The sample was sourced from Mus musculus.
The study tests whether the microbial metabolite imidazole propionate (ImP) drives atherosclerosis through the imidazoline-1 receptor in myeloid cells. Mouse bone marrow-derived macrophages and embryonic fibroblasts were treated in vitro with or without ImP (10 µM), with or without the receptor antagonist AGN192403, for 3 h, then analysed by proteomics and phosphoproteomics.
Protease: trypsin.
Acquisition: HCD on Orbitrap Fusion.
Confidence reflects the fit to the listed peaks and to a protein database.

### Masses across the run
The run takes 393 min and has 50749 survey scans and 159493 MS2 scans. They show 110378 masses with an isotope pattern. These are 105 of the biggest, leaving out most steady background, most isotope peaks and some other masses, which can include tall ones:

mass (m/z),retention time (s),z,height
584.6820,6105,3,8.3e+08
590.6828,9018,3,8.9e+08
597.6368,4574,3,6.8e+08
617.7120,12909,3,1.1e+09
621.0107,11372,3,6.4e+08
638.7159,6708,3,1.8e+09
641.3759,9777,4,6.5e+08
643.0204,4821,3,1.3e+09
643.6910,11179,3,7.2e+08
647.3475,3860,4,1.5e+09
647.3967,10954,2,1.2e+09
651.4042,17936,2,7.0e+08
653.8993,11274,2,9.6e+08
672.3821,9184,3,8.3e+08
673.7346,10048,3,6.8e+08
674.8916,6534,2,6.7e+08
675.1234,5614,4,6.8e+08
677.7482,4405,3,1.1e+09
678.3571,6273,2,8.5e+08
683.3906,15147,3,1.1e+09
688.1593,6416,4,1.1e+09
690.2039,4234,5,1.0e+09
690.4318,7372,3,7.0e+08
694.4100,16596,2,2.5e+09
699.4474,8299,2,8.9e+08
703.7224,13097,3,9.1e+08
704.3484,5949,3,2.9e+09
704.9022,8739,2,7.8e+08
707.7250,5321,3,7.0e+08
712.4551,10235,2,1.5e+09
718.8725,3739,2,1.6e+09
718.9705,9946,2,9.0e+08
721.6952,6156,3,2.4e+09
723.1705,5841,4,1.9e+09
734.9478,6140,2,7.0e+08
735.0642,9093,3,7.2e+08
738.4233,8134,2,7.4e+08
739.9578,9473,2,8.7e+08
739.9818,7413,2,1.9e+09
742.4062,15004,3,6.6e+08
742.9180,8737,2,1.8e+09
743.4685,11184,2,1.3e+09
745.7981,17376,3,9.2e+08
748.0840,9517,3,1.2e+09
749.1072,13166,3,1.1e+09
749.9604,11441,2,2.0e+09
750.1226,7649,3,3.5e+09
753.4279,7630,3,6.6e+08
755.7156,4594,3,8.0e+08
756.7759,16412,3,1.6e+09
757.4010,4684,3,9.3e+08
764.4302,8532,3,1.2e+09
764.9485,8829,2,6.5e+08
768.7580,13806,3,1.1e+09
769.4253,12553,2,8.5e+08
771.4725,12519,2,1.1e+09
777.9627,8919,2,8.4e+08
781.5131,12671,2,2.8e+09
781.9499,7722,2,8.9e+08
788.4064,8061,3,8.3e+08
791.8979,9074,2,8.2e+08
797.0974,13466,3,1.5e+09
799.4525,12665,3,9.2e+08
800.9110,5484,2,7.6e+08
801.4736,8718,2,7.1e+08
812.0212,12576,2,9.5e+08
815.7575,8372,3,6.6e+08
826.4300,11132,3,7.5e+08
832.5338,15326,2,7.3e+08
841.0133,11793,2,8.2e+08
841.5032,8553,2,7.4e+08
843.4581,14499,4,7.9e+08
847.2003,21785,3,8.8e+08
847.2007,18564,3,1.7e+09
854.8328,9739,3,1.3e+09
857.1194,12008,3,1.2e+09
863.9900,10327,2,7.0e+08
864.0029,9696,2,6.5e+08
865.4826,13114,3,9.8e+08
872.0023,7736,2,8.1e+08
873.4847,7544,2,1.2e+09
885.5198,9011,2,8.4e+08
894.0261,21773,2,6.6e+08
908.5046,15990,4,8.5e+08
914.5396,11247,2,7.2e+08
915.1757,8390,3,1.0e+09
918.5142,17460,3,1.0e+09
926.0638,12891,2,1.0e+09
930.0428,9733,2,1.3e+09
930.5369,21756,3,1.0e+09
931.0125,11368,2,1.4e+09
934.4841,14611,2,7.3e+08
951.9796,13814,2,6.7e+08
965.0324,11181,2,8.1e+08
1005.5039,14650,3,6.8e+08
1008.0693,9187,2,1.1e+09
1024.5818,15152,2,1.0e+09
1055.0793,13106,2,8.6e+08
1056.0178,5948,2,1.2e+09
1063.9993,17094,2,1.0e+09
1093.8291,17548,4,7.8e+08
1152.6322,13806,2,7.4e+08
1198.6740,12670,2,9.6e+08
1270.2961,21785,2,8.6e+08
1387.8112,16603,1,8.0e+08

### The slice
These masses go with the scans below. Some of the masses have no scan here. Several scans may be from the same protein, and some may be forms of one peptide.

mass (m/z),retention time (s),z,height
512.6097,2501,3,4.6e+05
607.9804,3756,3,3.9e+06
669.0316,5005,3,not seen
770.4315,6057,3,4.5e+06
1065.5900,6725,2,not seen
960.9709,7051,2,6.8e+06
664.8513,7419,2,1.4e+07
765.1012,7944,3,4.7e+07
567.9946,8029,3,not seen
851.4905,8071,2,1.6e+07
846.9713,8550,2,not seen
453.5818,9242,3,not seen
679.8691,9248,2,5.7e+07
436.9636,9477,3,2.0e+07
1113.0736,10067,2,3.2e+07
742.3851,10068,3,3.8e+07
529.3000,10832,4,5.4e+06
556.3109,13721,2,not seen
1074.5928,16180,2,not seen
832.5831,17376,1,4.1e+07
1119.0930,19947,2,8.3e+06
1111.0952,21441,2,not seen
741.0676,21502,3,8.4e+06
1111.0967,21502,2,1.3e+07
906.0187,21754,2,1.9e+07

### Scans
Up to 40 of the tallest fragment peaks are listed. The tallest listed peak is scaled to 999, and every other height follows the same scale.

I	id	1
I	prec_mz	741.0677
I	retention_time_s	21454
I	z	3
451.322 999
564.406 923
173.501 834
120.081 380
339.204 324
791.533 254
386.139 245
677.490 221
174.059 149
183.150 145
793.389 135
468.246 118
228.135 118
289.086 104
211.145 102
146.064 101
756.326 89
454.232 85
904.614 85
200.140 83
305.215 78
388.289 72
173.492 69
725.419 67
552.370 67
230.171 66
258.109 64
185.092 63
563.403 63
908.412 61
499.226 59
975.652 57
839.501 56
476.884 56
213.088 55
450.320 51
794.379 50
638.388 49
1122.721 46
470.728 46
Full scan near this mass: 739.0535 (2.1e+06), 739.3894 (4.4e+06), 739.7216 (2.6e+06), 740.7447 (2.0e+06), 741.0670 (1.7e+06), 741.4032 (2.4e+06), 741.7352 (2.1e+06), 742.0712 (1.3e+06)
Proposed sequence: [Acetyl]-MDPLQEANGTFALNLLK[TMTpro]
How sure: very high, 99%
Protein: Serpin B6 (Serpinb6, Q60854)
Labelled peaks: 451.322 y_1+, 564.406 y_2+, 677.490 y_3+, 791.533 y_4+, 904.614 y_5+, 975.652 y_6+, 1122.721 y_7+, 174.059 b_1+, 289.086 b_2+, 386.139 b_3+, 499.226 b_4+, 756.326 b_6+, 146.064 a_1+, 183.150 internal PL-CO, 185.092 internal DP-CO, 200.140 internal LN-CO, 211.145 internal PL, 213.088 internal DP, 228.135 internal LN, 258.109 internal QE, 339.204 internal PLQ, 454.232 internal DPLQ, 468.246 internal PLQE, 120.081 imm(F), 305.215 whole tag

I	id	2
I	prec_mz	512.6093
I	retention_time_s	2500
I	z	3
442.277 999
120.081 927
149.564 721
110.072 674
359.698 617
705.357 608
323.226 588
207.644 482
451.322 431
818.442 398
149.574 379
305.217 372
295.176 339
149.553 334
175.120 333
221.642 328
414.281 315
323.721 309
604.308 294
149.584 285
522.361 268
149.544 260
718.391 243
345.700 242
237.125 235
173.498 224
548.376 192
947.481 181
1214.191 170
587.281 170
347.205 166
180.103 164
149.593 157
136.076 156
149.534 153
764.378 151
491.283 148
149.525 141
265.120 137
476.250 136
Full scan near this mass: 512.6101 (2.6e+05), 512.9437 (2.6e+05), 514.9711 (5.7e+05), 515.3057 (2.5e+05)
Proposed sequence: [TMTpro]-HFEITQETAR
How sure: very high, 99%
Protein: GEM-interacting protein (Gmip, Q6PGG2)
Labelled peaks: 175.120 y_1+, 347.205 y_3+, 476.250 y_4+, 604.308 y_5+, 705.357 y_6+, 818.442 y_7+, 947.481 y_8+, 442.277 b_1+, 221.642 b_1++, 295.176 b_2++, 718.391 b_3+, 359.698 b_3++, 587.281 y_5-NH3+, 414.281 a_1+, 110.072 imm(H), 120.081 imm(F), 305.217 whole tag

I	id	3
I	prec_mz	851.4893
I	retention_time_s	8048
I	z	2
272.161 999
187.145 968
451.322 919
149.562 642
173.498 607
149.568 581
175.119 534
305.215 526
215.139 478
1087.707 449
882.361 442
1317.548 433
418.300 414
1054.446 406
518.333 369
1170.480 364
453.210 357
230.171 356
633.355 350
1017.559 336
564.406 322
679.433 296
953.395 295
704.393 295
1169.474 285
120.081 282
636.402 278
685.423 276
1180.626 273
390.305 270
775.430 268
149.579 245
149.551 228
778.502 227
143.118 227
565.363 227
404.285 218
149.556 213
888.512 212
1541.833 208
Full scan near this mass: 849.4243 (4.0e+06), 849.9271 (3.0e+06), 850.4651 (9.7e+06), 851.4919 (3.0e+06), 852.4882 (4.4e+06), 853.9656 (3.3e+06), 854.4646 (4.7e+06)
Proposed sequence: [TMTpro]-GGVDAALEYAK[TMTpro]
How sure: very high, 99%
Protein: GEM-interacting protein (Gmip, Q6PGG2)
Labelled peaks: 451.322 y_1+, 685.423 y_3+, 518.333 b_3+, 633.355 b_4+, 704.393 b_5+, 775.430 b_6+, 888.512 b_7+, 1017.559 b_8+, 1180.626 b_9+, 305.215 whole tag

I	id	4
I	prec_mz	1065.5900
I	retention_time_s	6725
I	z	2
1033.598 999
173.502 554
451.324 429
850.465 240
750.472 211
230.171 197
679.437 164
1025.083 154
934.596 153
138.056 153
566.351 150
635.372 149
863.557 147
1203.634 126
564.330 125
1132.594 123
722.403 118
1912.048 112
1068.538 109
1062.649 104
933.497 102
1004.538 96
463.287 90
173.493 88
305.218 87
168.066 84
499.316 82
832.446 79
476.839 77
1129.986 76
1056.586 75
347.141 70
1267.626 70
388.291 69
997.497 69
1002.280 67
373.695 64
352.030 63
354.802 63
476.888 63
Proposed sequence: [TMTpro]-GTTASQM[Oxidation]AQALALDK[TMTpro]
How sure: very high, 99%
Protein: Serpin B6 (Serpinb6, Q60854)
Labelled peaks: 451.324 y_1+, 566.351 y_2+, 679.437 y_3+, 750.472 y_4+, 863.557 y_5+, 934.596 y_6+, 1062.649 y_7+, 463.287 b_2+, 564.330 b_3+, 635.372 b_4+, 722.403 b_5+, 850.465 b_6+, 997.497 b_7+, 1068.538 b_8+, 1267.626 b_10+, 832.446 b_6-H2O+, 933.497 b_7-CH4SO+, 1004.538 b_8-CH4SO+, 1132.594 b_9-CH4SO+, 1203.634 b_10-CH4SO+, 1033.598 precursor-CH4SO++, 1056.586 precursor-H2O++, 347.141 internal QM[Oxidation]A, 305.218 whole tag

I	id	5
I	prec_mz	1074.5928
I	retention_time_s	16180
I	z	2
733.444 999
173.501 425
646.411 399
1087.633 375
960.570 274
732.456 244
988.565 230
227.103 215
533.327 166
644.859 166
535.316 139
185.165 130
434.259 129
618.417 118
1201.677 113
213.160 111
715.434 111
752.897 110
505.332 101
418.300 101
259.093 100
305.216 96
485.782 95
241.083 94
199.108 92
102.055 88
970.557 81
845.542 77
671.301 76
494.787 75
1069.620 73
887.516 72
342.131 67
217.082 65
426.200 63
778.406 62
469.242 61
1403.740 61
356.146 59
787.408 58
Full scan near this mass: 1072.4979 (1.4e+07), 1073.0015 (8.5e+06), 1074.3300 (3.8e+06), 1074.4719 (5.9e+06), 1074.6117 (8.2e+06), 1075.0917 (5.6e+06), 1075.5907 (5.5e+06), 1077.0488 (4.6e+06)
Proposed sequence: [TMTpro]-EVLSPGTVNSDTSLVLVN
How sure: very high, 99%
Protein: Serpin B6 (Serpinb6, Q60854)
Labelled peaks: 434.259 b_1+, 533.327 b_2+, 646.411 b_3+, 733.444 b_4+, 887.516 b_6+, 988.565 b_7+, 1087.633 b_8+, 1201.677 b_9+, 1403.740 b_11+, 715.434 b_4-H2O+, 970.557 b_7-H2O+, 1069.620 b_8-H2O+, 505.332 a_2+, 618.417 a_3+, 960.570 a_7+, 185.165 internal VL-CO, 213.160 internal VL, 217.082 internal DT, 469.242 internal PGTVN, 102.055 imm(E), 305.216 whole tag

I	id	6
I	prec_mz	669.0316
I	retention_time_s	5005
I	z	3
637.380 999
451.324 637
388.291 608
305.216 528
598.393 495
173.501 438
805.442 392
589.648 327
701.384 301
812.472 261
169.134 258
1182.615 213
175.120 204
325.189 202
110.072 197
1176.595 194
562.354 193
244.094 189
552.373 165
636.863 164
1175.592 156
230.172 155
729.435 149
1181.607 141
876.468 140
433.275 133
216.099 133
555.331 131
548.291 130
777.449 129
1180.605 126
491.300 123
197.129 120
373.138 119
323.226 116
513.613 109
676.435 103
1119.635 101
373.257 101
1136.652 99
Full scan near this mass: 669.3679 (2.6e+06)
Proposed sequence: NEEK[TMTpro]PVQM[Oxidation]MFK[TMTpro]
How sure: very high, 98%
Protein: Serpin B6 (Serpinb6, Q60854)
Labelled peaks: 451.324 y_1+, 598.393 y_2+, 729.435 y_3+, 876.468 y_4+, 244.094 b_2+, 373.138 b_3+, 805.442 b_4+, 812.472 y_4-CH4SO+, 1136.652 y_7-CH4SO+, 216.099 a_2+, 777.449 a_4+, 325.189 internal PVQ, 305.216 whole tag

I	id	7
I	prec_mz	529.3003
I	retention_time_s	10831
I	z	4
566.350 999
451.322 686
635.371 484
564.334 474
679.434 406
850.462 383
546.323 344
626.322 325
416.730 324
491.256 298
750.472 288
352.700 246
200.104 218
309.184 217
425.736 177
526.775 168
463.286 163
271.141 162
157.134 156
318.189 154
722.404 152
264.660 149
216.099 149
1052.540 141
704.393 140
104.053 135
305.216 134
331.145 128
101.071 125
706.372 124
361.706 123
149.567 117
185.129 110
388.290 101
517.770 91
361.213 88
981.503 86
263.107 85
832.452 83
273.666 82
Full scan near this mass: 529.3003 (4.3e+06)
Compared with scan 4, the neutral mass is about 15.99 Da lighter. Recurring here: that scan's b_3+, b_4+, b_5+, b_6+, y_1+, y_2+, y_3+ and y_4+. Moved by the same mass: scan 4's b_7+ to 981.503, b_8+ to 1052.540.
Proposed sequence: [TMTpro]-GTTASQMAQALALDK[TMTpro]
How sure: very high, 99%
Protein: Serpin B6 (Serpinb6, Q60854)
Labelled peaks: 451.322 y_1+, 566.350 y_2+, 679.434 y_3+, 750.472 y_4+, 463.286 b_2+, 564.334 b_3+, 635.371 b_4+, 722.404 b_5+, 850.462 b_6+, 981.503 b_7+, 1052.540 b_8+, 546.323 b_3-H2O+, 704.393 b_5-H2O+, 832.452 b_6-H2O+, 157.134 internal AL-CO, 185.129 internal AL, 200.104 internal AQ, 216.099 internal SQ, 271.141 internal AQA, 331.145 internal QMA, 101.071 imm(Q), 104.053 imm(M), 305.216 whole tag

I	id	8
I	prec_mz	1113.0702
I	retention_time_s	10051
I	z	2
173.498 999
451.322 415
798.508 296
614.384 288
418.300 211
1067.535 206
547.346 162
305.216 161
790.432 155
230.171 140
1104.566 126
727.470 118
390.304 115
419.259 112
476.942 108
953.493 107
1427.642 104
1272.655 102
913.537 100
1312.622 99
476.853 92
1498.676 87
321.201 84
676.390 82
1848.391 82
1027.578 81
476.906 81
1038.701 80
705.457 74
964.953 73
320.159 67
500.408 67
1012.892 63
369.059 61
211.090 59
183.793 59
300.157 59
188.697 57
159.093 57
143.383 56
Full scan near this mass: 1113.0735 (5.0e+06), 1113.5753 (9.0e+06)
Proposed sequence: [TMTpro]-LEENYNMNDALYK[TMTpro]
How sure: very high, 99%
Protein: Serpin B6 (Serpinb6, Q60854)
Labelled peaks: 451.322 y_1+, 614.384 y_2+, 727.470 y_3+, 798.508 y_4+, 913.537 y_5+, 1027.578 y_6+, 1272.655 y_8+, 418.300 b_1+, 547.346 b_2+, 676.390 b_3+, 790.432 b_4+, 953.493 b_5+, 1067.535 b_6+, 1312.622 b_8+, 1427.642 b_9+, 1498.676 b_10+, 390.304 a_1+, 1104.566 precursor-NH3++, 300.157 internal DAL, 305.216 whole tag

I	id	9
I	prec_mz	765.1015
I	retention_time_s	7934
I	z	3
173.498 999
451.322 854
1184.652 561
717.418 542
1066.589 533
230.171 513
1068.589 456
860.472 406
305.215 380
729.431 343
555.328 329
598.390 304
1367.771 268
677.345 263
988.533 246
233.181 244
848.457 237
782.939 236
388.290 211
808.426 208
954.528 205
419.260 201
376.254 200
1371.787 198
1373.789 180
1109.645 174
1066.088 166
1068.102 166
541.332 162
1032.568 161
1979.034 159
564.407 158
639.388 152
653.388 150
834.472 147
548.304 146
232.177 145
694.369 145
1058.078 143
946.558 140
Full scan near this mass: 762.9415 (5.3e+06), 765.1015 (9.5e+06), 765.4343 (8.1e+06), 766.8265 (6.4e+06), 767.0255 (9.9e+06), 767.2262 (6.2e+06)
Relative to scan 6, this peptide measures about 288.21 Da heavier. The peaks in common include that scan's y_1+, y_2+ and y_3+.
Proposed sequence: [TMTpro]-NEEK[TMTpro]PVQMMFK[TMTpro]
How sure: very high, 99%
Protein: Serpin B6 (Serpinb6, Q60854)
Labelled peaks: 451.322 y_1+, 598.390 y_2+, 729.431 y_3+, 860.472 y_4+, 988.533 y_5+, 1184.652 y_7+, 419.260 b_1+, 548.304 b_2+, 677.345 b_3+, 1109.645 b_4+, 555.328 b_4++, 653.388 b_6++, 717.418 b_7++, 782.939 b_8++, 848.457 b_9++, 305.215 whole tag

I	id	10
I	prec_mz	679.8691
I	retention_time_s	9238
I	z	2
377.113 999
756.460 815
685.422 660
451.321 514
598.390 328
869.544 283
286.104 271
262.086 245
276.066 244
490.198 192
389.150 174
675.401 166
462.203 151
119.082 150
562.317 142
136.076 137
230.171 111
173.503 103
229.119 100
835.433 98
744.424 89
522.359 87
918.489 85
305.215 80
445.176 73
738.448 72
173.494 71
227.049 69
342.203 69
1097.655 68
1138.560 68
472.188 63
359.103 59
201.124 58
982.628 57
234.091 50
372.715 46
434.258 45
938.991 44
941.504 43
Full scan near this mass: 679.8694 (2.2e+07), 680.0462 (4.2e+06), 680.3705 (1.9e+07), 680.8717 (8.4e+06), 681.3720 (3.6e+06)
Proposed sequence: TC[Carbamidomethyl]DLLASFK[TMTpro]
How sure: very high, 99%
Protein: Serpin B6 (Serpinb6, Q60854)
Labelled peaks: 451.321 y_1+, 598.390 y_2+, 685.422 y_3+, 756.460 y_4+, 869.544 y_5+, 982.628 y_6+, 1097.655 y_7+, 262.086 b_2+, 377.113 b_3+, 490.198 b_4+, 738.448 y_4-H2O+, 359.103 b_3-H2O+, 472.188 b_4-H2O+, 234.091 a_2+, 462.203 a_4+, 201.124 internal DL-CO, 229.119 internal DL, 276.066 internal C[Carbamidomethyl]D, 342.203 internal DLL, 389.150 internal C[Carbamidomethyl]DL, 305.215 whole tag

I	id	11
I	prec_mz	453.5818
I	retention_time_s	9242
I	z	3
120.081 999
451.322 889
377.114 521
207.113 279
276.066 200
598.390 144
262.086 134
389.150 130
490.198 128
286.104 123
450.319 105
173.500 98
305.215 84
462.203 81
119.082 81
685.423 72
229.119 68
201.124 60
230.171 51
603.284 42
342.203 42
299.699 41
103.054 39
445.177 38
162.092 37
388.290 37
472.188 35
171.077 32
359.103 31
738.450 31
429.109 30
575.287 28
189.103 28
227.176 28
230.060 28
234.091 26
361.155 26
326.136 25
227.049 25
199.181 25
Same neutral mass as scan 10, in a different charge state and at about the same time. Recurring here: that scan's b_2+, b_3+, b_4+, y_1+, y_2+ and y_3+.
Proposed sequence: TC[Carbamidomethyl]DLLASFK[TMTpro]
How sure: very high, 99%
Protein: Serpin B6 (Serpinb6, Q60854)
Labelled peaks: 451.322 y_1+, 598.390 y_2+, 299.699 y_2++, 685.423 y_3+, 262.086 b_2+, 377.114 b_3+, 490.198 b_4+, 603.284 b_5+, 738.450 y_4-H2O+, 359.103 b_3-H2O+, 472.188 b_4-H2O+, 234.091 a_2+, 462.203 a_4+, 575.287 a_5+, 199.181 internal LL-CO, 201.124 internal DL-CO, 227.176 internal LL, 229.119 internal DL, 276.066 internal C[Carbamidomethyl]D, 342.203 internal DLL, 389.150 internal C[Carbamidomethyl]DL, 120.081 imm(F), 305.215 whole tag

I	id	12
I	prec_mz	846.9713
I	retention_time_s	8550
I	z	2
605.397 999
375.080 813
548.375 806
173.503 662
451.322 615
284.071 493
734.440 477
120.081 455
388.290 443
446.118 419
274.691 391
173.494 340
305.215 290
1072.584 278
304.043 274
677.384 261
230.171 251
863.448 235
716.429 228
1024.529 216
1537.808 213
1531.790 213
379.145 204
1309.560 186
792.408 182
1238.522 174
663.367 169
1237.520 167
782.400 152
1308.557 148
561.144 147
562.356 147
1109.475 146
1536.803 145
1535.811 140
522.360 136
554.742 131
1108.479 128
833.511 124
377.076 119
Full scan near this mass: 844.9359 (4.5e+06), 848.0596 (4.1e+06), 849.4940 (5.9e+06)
Proposed sequence: [TMTpro]-ANYELEFAK[TMTpro]
How sure: high, 90%
Protein: GEM-interacting protein (Gmip, Q6PGG2)
Labelled peaks: 451.322 y_1+, 522.360 y_2+, 782.400 b_4+, 1024.529 b_6+, 120.081 imm(F), 305.215 whole tag

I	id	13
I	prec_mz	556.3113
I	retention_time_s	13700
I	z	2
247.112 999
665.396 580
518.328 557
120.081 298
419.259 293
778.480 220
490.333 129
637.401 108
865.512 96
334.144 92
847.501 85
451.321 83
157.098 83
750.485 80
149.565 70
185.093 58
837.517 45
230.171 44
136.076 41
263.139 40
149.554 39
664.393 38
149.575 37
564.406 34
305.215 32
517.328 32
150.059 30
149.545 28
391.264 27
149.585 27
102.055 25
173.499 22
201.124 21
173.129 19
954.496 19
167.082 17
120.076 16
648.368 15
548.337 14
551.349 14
Proposed sequence: [TMTpro]-NVFLSPM
How sure: very high, 99%
Protein: Serpin B6 (Serpinb6, Q60854)
Labelled peaks: 150.059 y_1+, 247.112 y_2+, 334.144 y_3+, 419.259 b_1+, 518.328 b_2+, 665.396 b_3+, 778.480 b_4+, 865.512 b_5+, 648.368 b_3-NH3+, 847.501 b_5-H2O+, 391.264 a_1+, 490.333 a_2+, 637.401 a_3+, 750.485 a_4+, 837.517 a_5+, 157.098 internal SP-CO, 167.082 internal SP-H2O, 173.129 internal LS-CO, 185.093 internal SP, 201.124 internal LS, 120.081 imm(F), 305.215 whole tag

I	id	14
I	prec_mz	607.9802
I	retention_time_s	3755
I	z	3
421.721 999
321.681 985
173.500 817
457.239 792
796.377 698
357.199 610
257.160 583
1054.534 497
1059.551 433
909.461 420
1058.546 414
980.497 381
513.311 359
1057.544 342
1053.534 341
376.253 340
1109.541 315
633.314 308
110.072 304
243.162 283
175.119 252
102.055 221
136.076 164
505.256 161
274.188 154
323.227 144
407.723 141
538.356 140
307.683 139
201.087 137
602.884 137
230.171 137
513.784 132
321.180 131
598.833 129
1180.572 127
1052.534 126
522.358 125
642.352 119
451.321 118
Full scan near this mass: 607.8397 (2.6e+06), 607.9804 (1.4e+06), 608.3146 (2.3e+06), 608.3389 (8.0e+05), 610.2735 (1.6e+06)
Proposed sequence: [TMTpro]-AHEAEALYQAC[Carbamidomethyl]VR
How sure: very high, 99%
Protein: GEM-interacting protein (Gmip, Q6PGG2)
Labelled peaks: 175.119 y_1+, 274.188 y_2+, 505.256 y_4+, 633.314 y_5+, 796.377 y_6+, 909.461 y_7+, 980.497 y_8+, 1109.541 y_9+, 1180.572 y_10+, 376.253 b_1+, 513.311 b_2+, 257.160 b_2++, 642.352 b_3+, 321.681 b_3++, 357.199 b_4++, 421.721 b_5++, 457.239 b_6++, 513.784 b_7++, 201.087 internal EA, 102.055 imm(E), 110.072 imm(H), 136.076 imm(Y)

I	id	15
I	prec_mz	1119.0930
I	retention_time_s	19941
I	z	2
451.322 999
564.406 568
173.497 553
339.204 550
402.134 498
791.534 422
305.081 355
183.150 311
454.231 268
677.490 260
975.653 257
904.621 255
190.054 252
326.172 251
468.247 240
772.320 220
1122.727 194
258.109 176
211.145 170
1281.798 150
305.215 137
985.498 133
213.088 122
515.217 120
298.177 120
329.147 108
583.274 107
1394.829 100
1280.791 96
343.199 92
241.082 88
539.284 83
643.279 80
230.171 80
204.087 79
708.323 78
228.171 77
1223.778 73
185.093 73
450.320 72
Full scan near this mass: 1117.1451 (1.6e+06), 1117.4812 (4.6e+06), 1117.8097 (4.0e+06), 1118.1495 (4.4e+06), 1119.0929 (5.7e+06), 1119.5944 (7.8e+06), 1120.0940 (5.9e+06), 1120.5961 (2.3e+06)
Relative to scan 1, this peptide measures about 15.99 Da heavier. Shared peaks include that scan's y_1+, y_2+, y_3+, y_4+, y_5+, y_6+ and y_7+. Moved by the same mass: that scan's b_1+ to 190.054, b_2+ to 305.081, b_3+ to 402.134, b_4+ to 515.217, b_6+ to 772.320.
Proposed sequence: [Acetyl]-M[Oxidation]DPLQEANGTFALNLLK[TMTpro]
How sure: very high, 99%
Protein: Serpin B6 (Serpinb6, Q60854)
Labelled peaks: 451.322 y_1+, 564.406 y_2+, 677.490 y_3+, 791.534 y_4+, 904.621 y_5+, 975.653 y_6+, 1122.727 y_7+, 1223.778 y_8+, 1280.791 y_9+, 1394.829 y_10+, 190.054 b_1+, 305.081 b_2+, 402.134 b_3+, 515.217 b_4+, 643.279 b_5+, 772.320 b_6+, 241.082 b_2-CH4SO+, 708.323 b_6-CH4SO+, 183.150 internal PL-CO, 185.093 internal DP-CO, 211.145 internal PL, 213.088 internal DP, 258.109 internal QE, 326.172 internal DPL, 329.147 internal QEA, 339.204 internal PLQ, 454.231 internal DPLQ, 468.247 internal PLQE, 539.284 internal PLQEA, 305.215 whole tag, 1281.798 y_9+ iso1

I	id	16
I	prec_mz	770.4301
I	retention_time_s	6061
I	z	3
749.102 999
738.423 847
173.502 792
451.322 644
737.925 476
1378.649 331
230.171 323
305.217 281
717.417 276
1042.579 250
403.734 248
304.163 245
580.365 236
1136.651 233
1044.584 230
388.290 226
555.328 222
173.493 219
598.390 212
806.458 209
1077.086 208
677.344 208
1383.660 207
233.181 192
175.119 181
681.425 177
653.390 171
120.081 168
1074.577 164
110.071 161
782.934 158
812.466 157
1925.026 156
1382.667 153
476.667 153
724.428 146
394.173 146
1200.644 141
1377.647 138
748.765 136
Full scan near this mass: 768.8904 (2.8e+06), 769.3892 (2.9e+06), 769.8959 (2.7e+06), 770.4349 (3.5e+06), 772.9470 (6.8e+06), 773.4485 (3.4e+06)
Relative to scan 6, the neutral mass is about 304.20 Da heavier. Recurring here: that scan's y_1+ and y_2+. Shifted by that mass: that scan's b_3+ to 677.344.
Proposed sequence: [TMTpro]-NEEK[TMTpro]PVQMM[Oxidation]FK[TMTpro]
How sure: moderate, 75%
Competing matches: [TMTpro]-NEEK[TMTpro]PVQM[Oxidation]MFK[TMTpro], very low, 20%
The doubt is over which residue is modified.
Protein: Serpin B6 (Serpinb6, Q60854)
Labelled peaks, assuming the first: 451.322 y_1+, 598.390 y_2+, 1200.644 y_7+, 677.344 b_3+, 555.328 b_4++, 653.390 b_6++, 717.417 b_7++, 782.934 b_8++, 681.425 y_3-CH4SO+, 812.466 y_4-CH4SO+, 1136.651 y_7-CH4SO+, 749.102 precursor-CH4SO+++, 120.081 imm(F), 305.217 whole tag

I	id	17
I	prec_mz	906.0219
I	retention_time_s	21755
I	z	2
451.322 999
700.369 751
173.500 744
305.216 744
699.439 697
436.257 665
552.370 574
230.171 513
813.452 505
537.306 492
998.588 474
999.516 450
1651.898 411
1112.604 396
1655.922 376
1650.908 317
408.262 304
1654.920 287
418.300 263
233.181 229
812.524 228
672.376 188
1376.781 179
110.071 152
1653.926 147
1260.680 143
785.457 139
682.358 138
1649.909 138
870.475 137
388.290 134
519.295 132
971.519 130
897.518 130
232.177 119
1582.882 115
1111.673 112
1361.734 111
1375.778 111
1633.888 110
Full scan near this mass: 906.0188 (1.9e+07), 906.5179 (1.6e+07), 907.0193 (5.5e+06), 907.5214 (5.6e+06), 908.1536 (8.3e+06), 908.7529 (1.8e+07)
Proposed sequence: [TMTpro]-MTYIGEIFTK[TMTpro]
How sure: high, 90%
Protein: Serpin B6 (Serpinb6, Q60854)
Labelled peaks: 451.322 y_1+, 552.370 y_2+, 699.439 y_3+, 812.524 y_4+, 998.588 y_6+, 1111.673 y_7+, 1375.778 y_9+, 436.257 b_1+, 537.306 b_2+, 700.369 b_3+, 813.452 b_4+, 870.475 b_5+, 999.516 b_6+, 1112.604 b_7+, 519.295 b_2-H2O+, 682.358 b_3-H2O+, 408.262 a_1+, 672.376 a_3+, 785.457 a_4+, 971.519 a_6+, 305.216 whole tag, 1376.781 y_9+ iso1

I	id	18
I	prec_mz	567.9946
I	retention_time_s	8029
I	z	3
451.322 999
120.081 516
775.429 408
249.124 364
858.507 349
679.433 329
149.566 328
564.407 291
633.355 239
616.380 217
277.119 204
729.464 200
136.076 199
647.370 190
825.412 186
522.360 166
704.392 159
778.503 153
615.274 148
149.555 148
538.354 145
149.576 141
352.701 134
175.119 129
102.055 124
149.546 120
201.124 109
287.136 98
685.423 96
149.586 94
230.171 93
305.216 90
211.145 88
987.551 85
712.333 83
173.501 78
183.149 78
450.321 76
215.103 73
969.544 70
The same neutral mass as scan 3, in a different charge state and at about the same time. The peaks in common include that scan's b_4+, b_5+, b_6+, y_1+ and y_3+.
Proposed sequence: [TMTpro]-GGVDAALEYAK[TMTpro]
How sure: very high, 99%
Protein: GEM-interacting protein (Gmip, Q6PGG2)
Labelled peaks: 451.322 y_1+, 522.360 y_2+, 685.423 y_3+, 633.355 b_4+, 704.392 b_5+, 775.429 b_6+, 102.055 imm(E), 136.076 imm(Y), 305.216 whole tag

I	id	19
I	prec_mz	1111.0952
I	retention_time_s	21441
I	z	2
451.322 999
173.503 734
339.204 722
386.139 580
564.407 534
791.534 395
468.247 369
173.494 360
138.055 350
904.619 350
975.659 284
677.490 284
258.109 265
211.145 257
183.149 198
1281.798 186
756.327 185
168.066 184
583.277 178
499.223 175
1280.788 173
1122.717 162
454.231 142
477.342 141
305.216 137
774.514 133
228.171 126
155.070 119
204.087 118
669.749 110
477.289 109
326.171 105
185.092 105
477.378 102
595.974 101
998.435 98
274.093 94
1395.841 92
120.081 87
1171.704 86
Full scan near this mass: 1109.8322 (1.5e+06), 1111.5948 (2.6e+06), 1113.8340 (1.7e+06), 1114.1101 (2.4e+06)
The same neutral mass as scan 1, at another charge and at about the same time. The peaks in common include that scan's b_6+, y_1+, y_2+, y_3+, y_4+, y_5+, y_6+ and y_7+.
Proposed sequence: [Acetyl]-MDPLQEANGTFALNLLK[TMTpro]
How sure: very high, 99%
Protein: Serpin B6 (Serpinb6, Q60854)
Labelled peaks: 451.322 y_1+, 564.407 y_2+, 677.490 y_3+, 791.534 y_4+, 904.619 y_5+, 975.659 y_6+, 1122.717 y_7+, 1280.788 y_9+, 386.139 b_3+, 499.223 b_4+, 756.327 b_6+, 998.435 b_9+, 774.514 y_4-NH3+, 183.149 internal PL-CO, 211.145 internal PL, 258.109 internal QE, 326.171 internal DPL, 339.204 internal PLQ, 454.231 internal DPLQ, 468.247 internal PLQE, 120.081 imm(F), 305.216 whole tag, 1281.798 y_9+ iso1

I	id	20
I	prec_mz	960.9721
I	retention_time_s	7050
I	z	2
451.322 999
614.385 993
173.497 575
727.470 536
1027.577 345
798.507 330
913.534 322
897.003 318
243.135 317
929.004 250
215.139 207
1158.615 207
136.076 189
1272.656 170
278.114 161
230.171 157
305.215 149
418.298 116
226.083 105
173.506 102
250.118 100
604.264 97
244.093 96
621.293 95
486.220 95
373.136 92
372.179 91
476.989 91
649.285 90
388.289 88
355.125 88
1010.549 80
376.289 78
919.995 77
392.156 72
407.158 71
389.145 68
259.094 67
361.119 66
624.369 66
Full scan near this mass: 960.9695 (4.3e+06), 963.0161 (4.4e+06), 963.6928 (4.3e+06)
Compared with scan 8, the neutral mass is about 304.20 Da lighter. The peaks in common include that scan's y_1+, y_2+, y_3+, y_4+, y_5+, y_6+ and y_8+. Shifted by that mass: scan 8's b_5+ to 649.285.
Proposed sequence: LEENYNMNDALYK[TMTpro]
How sure: very high, 99%
Protein: Serpin B6 (Serpinb6, Q60854)
Labelled peaks: 451.322 y_1+, 614.385 y_2+, 727.470 y_3+, 798.507 y_4+, 913.534 y_5+, 1027.577 y_6+, 1158.615 y_7+, 1272.656 y_8+, 243.135 b_2+, 372.179 b_3+, 486.220 b_4+, 649.285 b_5+, 1010.549 y_6-NH3+, 215.139 a_2+, 621.293 a_5+, 226.083 internal EN-H2O, 244.093 internal EN, 250.118 internal NY-CO, 259.094 internal EE, 278.114 internal NY, 355.125 internal EEN-H2O, 361.119 internal MND, 373.136 internal EEN, 389.145 internal ENY-H2O, 392.156 internal NYN, 407.158 internal ENY, 136.076 imm(Y), 305.215 whole tag

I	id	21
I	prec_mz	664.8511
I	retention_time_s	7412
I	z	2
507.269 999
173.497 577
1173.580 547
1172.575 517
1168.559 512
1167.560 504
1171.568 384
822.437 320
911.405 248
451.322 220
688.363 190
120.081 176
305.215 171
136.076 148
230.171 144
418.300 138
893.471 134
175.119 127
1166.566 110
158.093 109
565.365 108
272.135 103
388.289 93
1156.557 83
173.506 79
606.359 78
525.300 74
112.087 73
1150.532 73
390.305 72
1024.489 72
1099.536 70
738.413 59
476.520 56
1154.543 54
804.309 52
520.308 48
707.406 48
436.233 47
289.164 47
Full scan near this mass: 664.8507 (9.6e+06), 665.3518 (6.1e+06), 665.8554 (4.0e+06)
Proposed sequence: [TMTpro]-LGMTDAFGGR
How sure: very high, 99%
Protein: Serpin B6 (Serpinb6, Q60854)
Labelled peaks: 175.119 y_1+, 289.164 y_3+, 436.233 y_4+, 507.269 y_5+, 911.405 y_9+, 418.300 b_1+, 606.359 b_3+, 707.406 b_4+, 822.437 b_5+, 893.471 b_6+, 158.093 y_1-NH3+, 272.135 y_3-NH3+, 390.305 a_1+, 112.087 imm(R-NH3), 120.081 imm(F), 305.215 whole tag

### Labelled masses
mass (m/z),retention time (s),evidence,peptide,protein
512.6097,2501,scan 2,[TMTpro]-HFEITQETAR,Gmip
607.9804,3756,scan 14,[TMTpro]-AHEAEALYQAC[Carbamidomethyl]VR,Gmip
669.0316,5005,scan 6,NEEK[TMTpro]PVQM[Oxidation]MFK[TMTpro],Serpinb6
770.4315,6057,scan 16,[TMTpro]-NEEK[TMTpro]PVQMM[Oxidation]FK[TMTpro] (site uncertain),Serpinb6
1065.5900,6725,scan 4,[TMTpro]-GTTASQM[Oxidation]AQALALDK[TMTpro],Serpinb6
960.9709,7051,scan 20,LEENYNMNDALYK[TMTpro],Serpinb6
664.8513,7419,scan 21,[TMTpro]-LGMTDAFGGR,Serpinb6
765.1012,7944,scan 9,[TMTpro]-NEEK[TMTpro]PVQMMFK[TMTpro],Serpinb6
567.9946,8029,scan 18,[TMTpro]-GGVDAALEYAK[TMTpro],Gmip
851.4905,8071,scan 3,[TMTpro]-GGVDAALEYAK[TMTpro],Gmip
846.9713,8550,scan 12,[TMTpro]-ANYELEFAK[TMTpro],Gmip
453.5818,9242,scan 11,TC[Carbamidomethyl]DLLASFK[TMTpro],Serpinb6
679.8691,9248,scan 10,TC[Carbamidomethyl]DLLASFK[TMTpro],Serpinb6
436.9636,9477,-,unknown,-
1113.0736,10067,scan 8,[TMTpro]-LEENYNMNDALYK[TMTpro],Serpinb6
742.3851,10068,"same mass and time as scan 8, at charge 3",[TMTpro]-LEENYNMNDALYK[TMTpro],Serpinb6
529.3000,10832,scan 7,[TMTpro]-GTTASQMAQALALDK[TMTpro],Serpinb6
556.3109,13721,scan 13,[TMTpro]-NVFLSPM,Serpinb6
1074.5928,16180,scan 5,[TMTpro]-EVLSPGTVNSDTSLVLVN,Serpinb6
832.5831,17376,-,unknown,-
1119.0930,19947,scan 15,[Acetyl]-M[Oxidation]DPLQEANGTFALNLLK[TMTpro],Serpinb6
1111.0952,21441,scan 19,[Acetyl]-MDPLQEANGTFALNLLK[TMTpro],Serpinb6
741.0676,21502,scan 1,[Acetyl]-MDPLQEANGTFALNLLK[TMTpro],Serpinb6
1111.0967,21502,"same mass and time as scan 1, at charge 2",[Acetyl]-MDPLQEANGTFALNLLK[TMTpro],Serpinb6
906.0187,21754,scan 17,[TMTpro]-MTYIGEIFTK[TMTpro],Serpinb6

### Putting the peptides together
- Scans 1, 4, 5, 6, 7, 8, 9, 10, 11, 13, 15, 16, 17, 19, 20 and 21: 9 peptides of Serpin B6 (Serpinb6, Q60854). These scans cover residues 1-17, 26-32, 47-61, 101-109, 150-167, 194-204, 210-219 and 278-300 of its 378 residues.
- Scans 2, 3, 12, 14 and 18: 4 peptides of GEM-interacting protein (Gmip, Q6PGG2). These scans cover residues 96-106, 123-131, 268-280 and 934-943 of its 971 residues.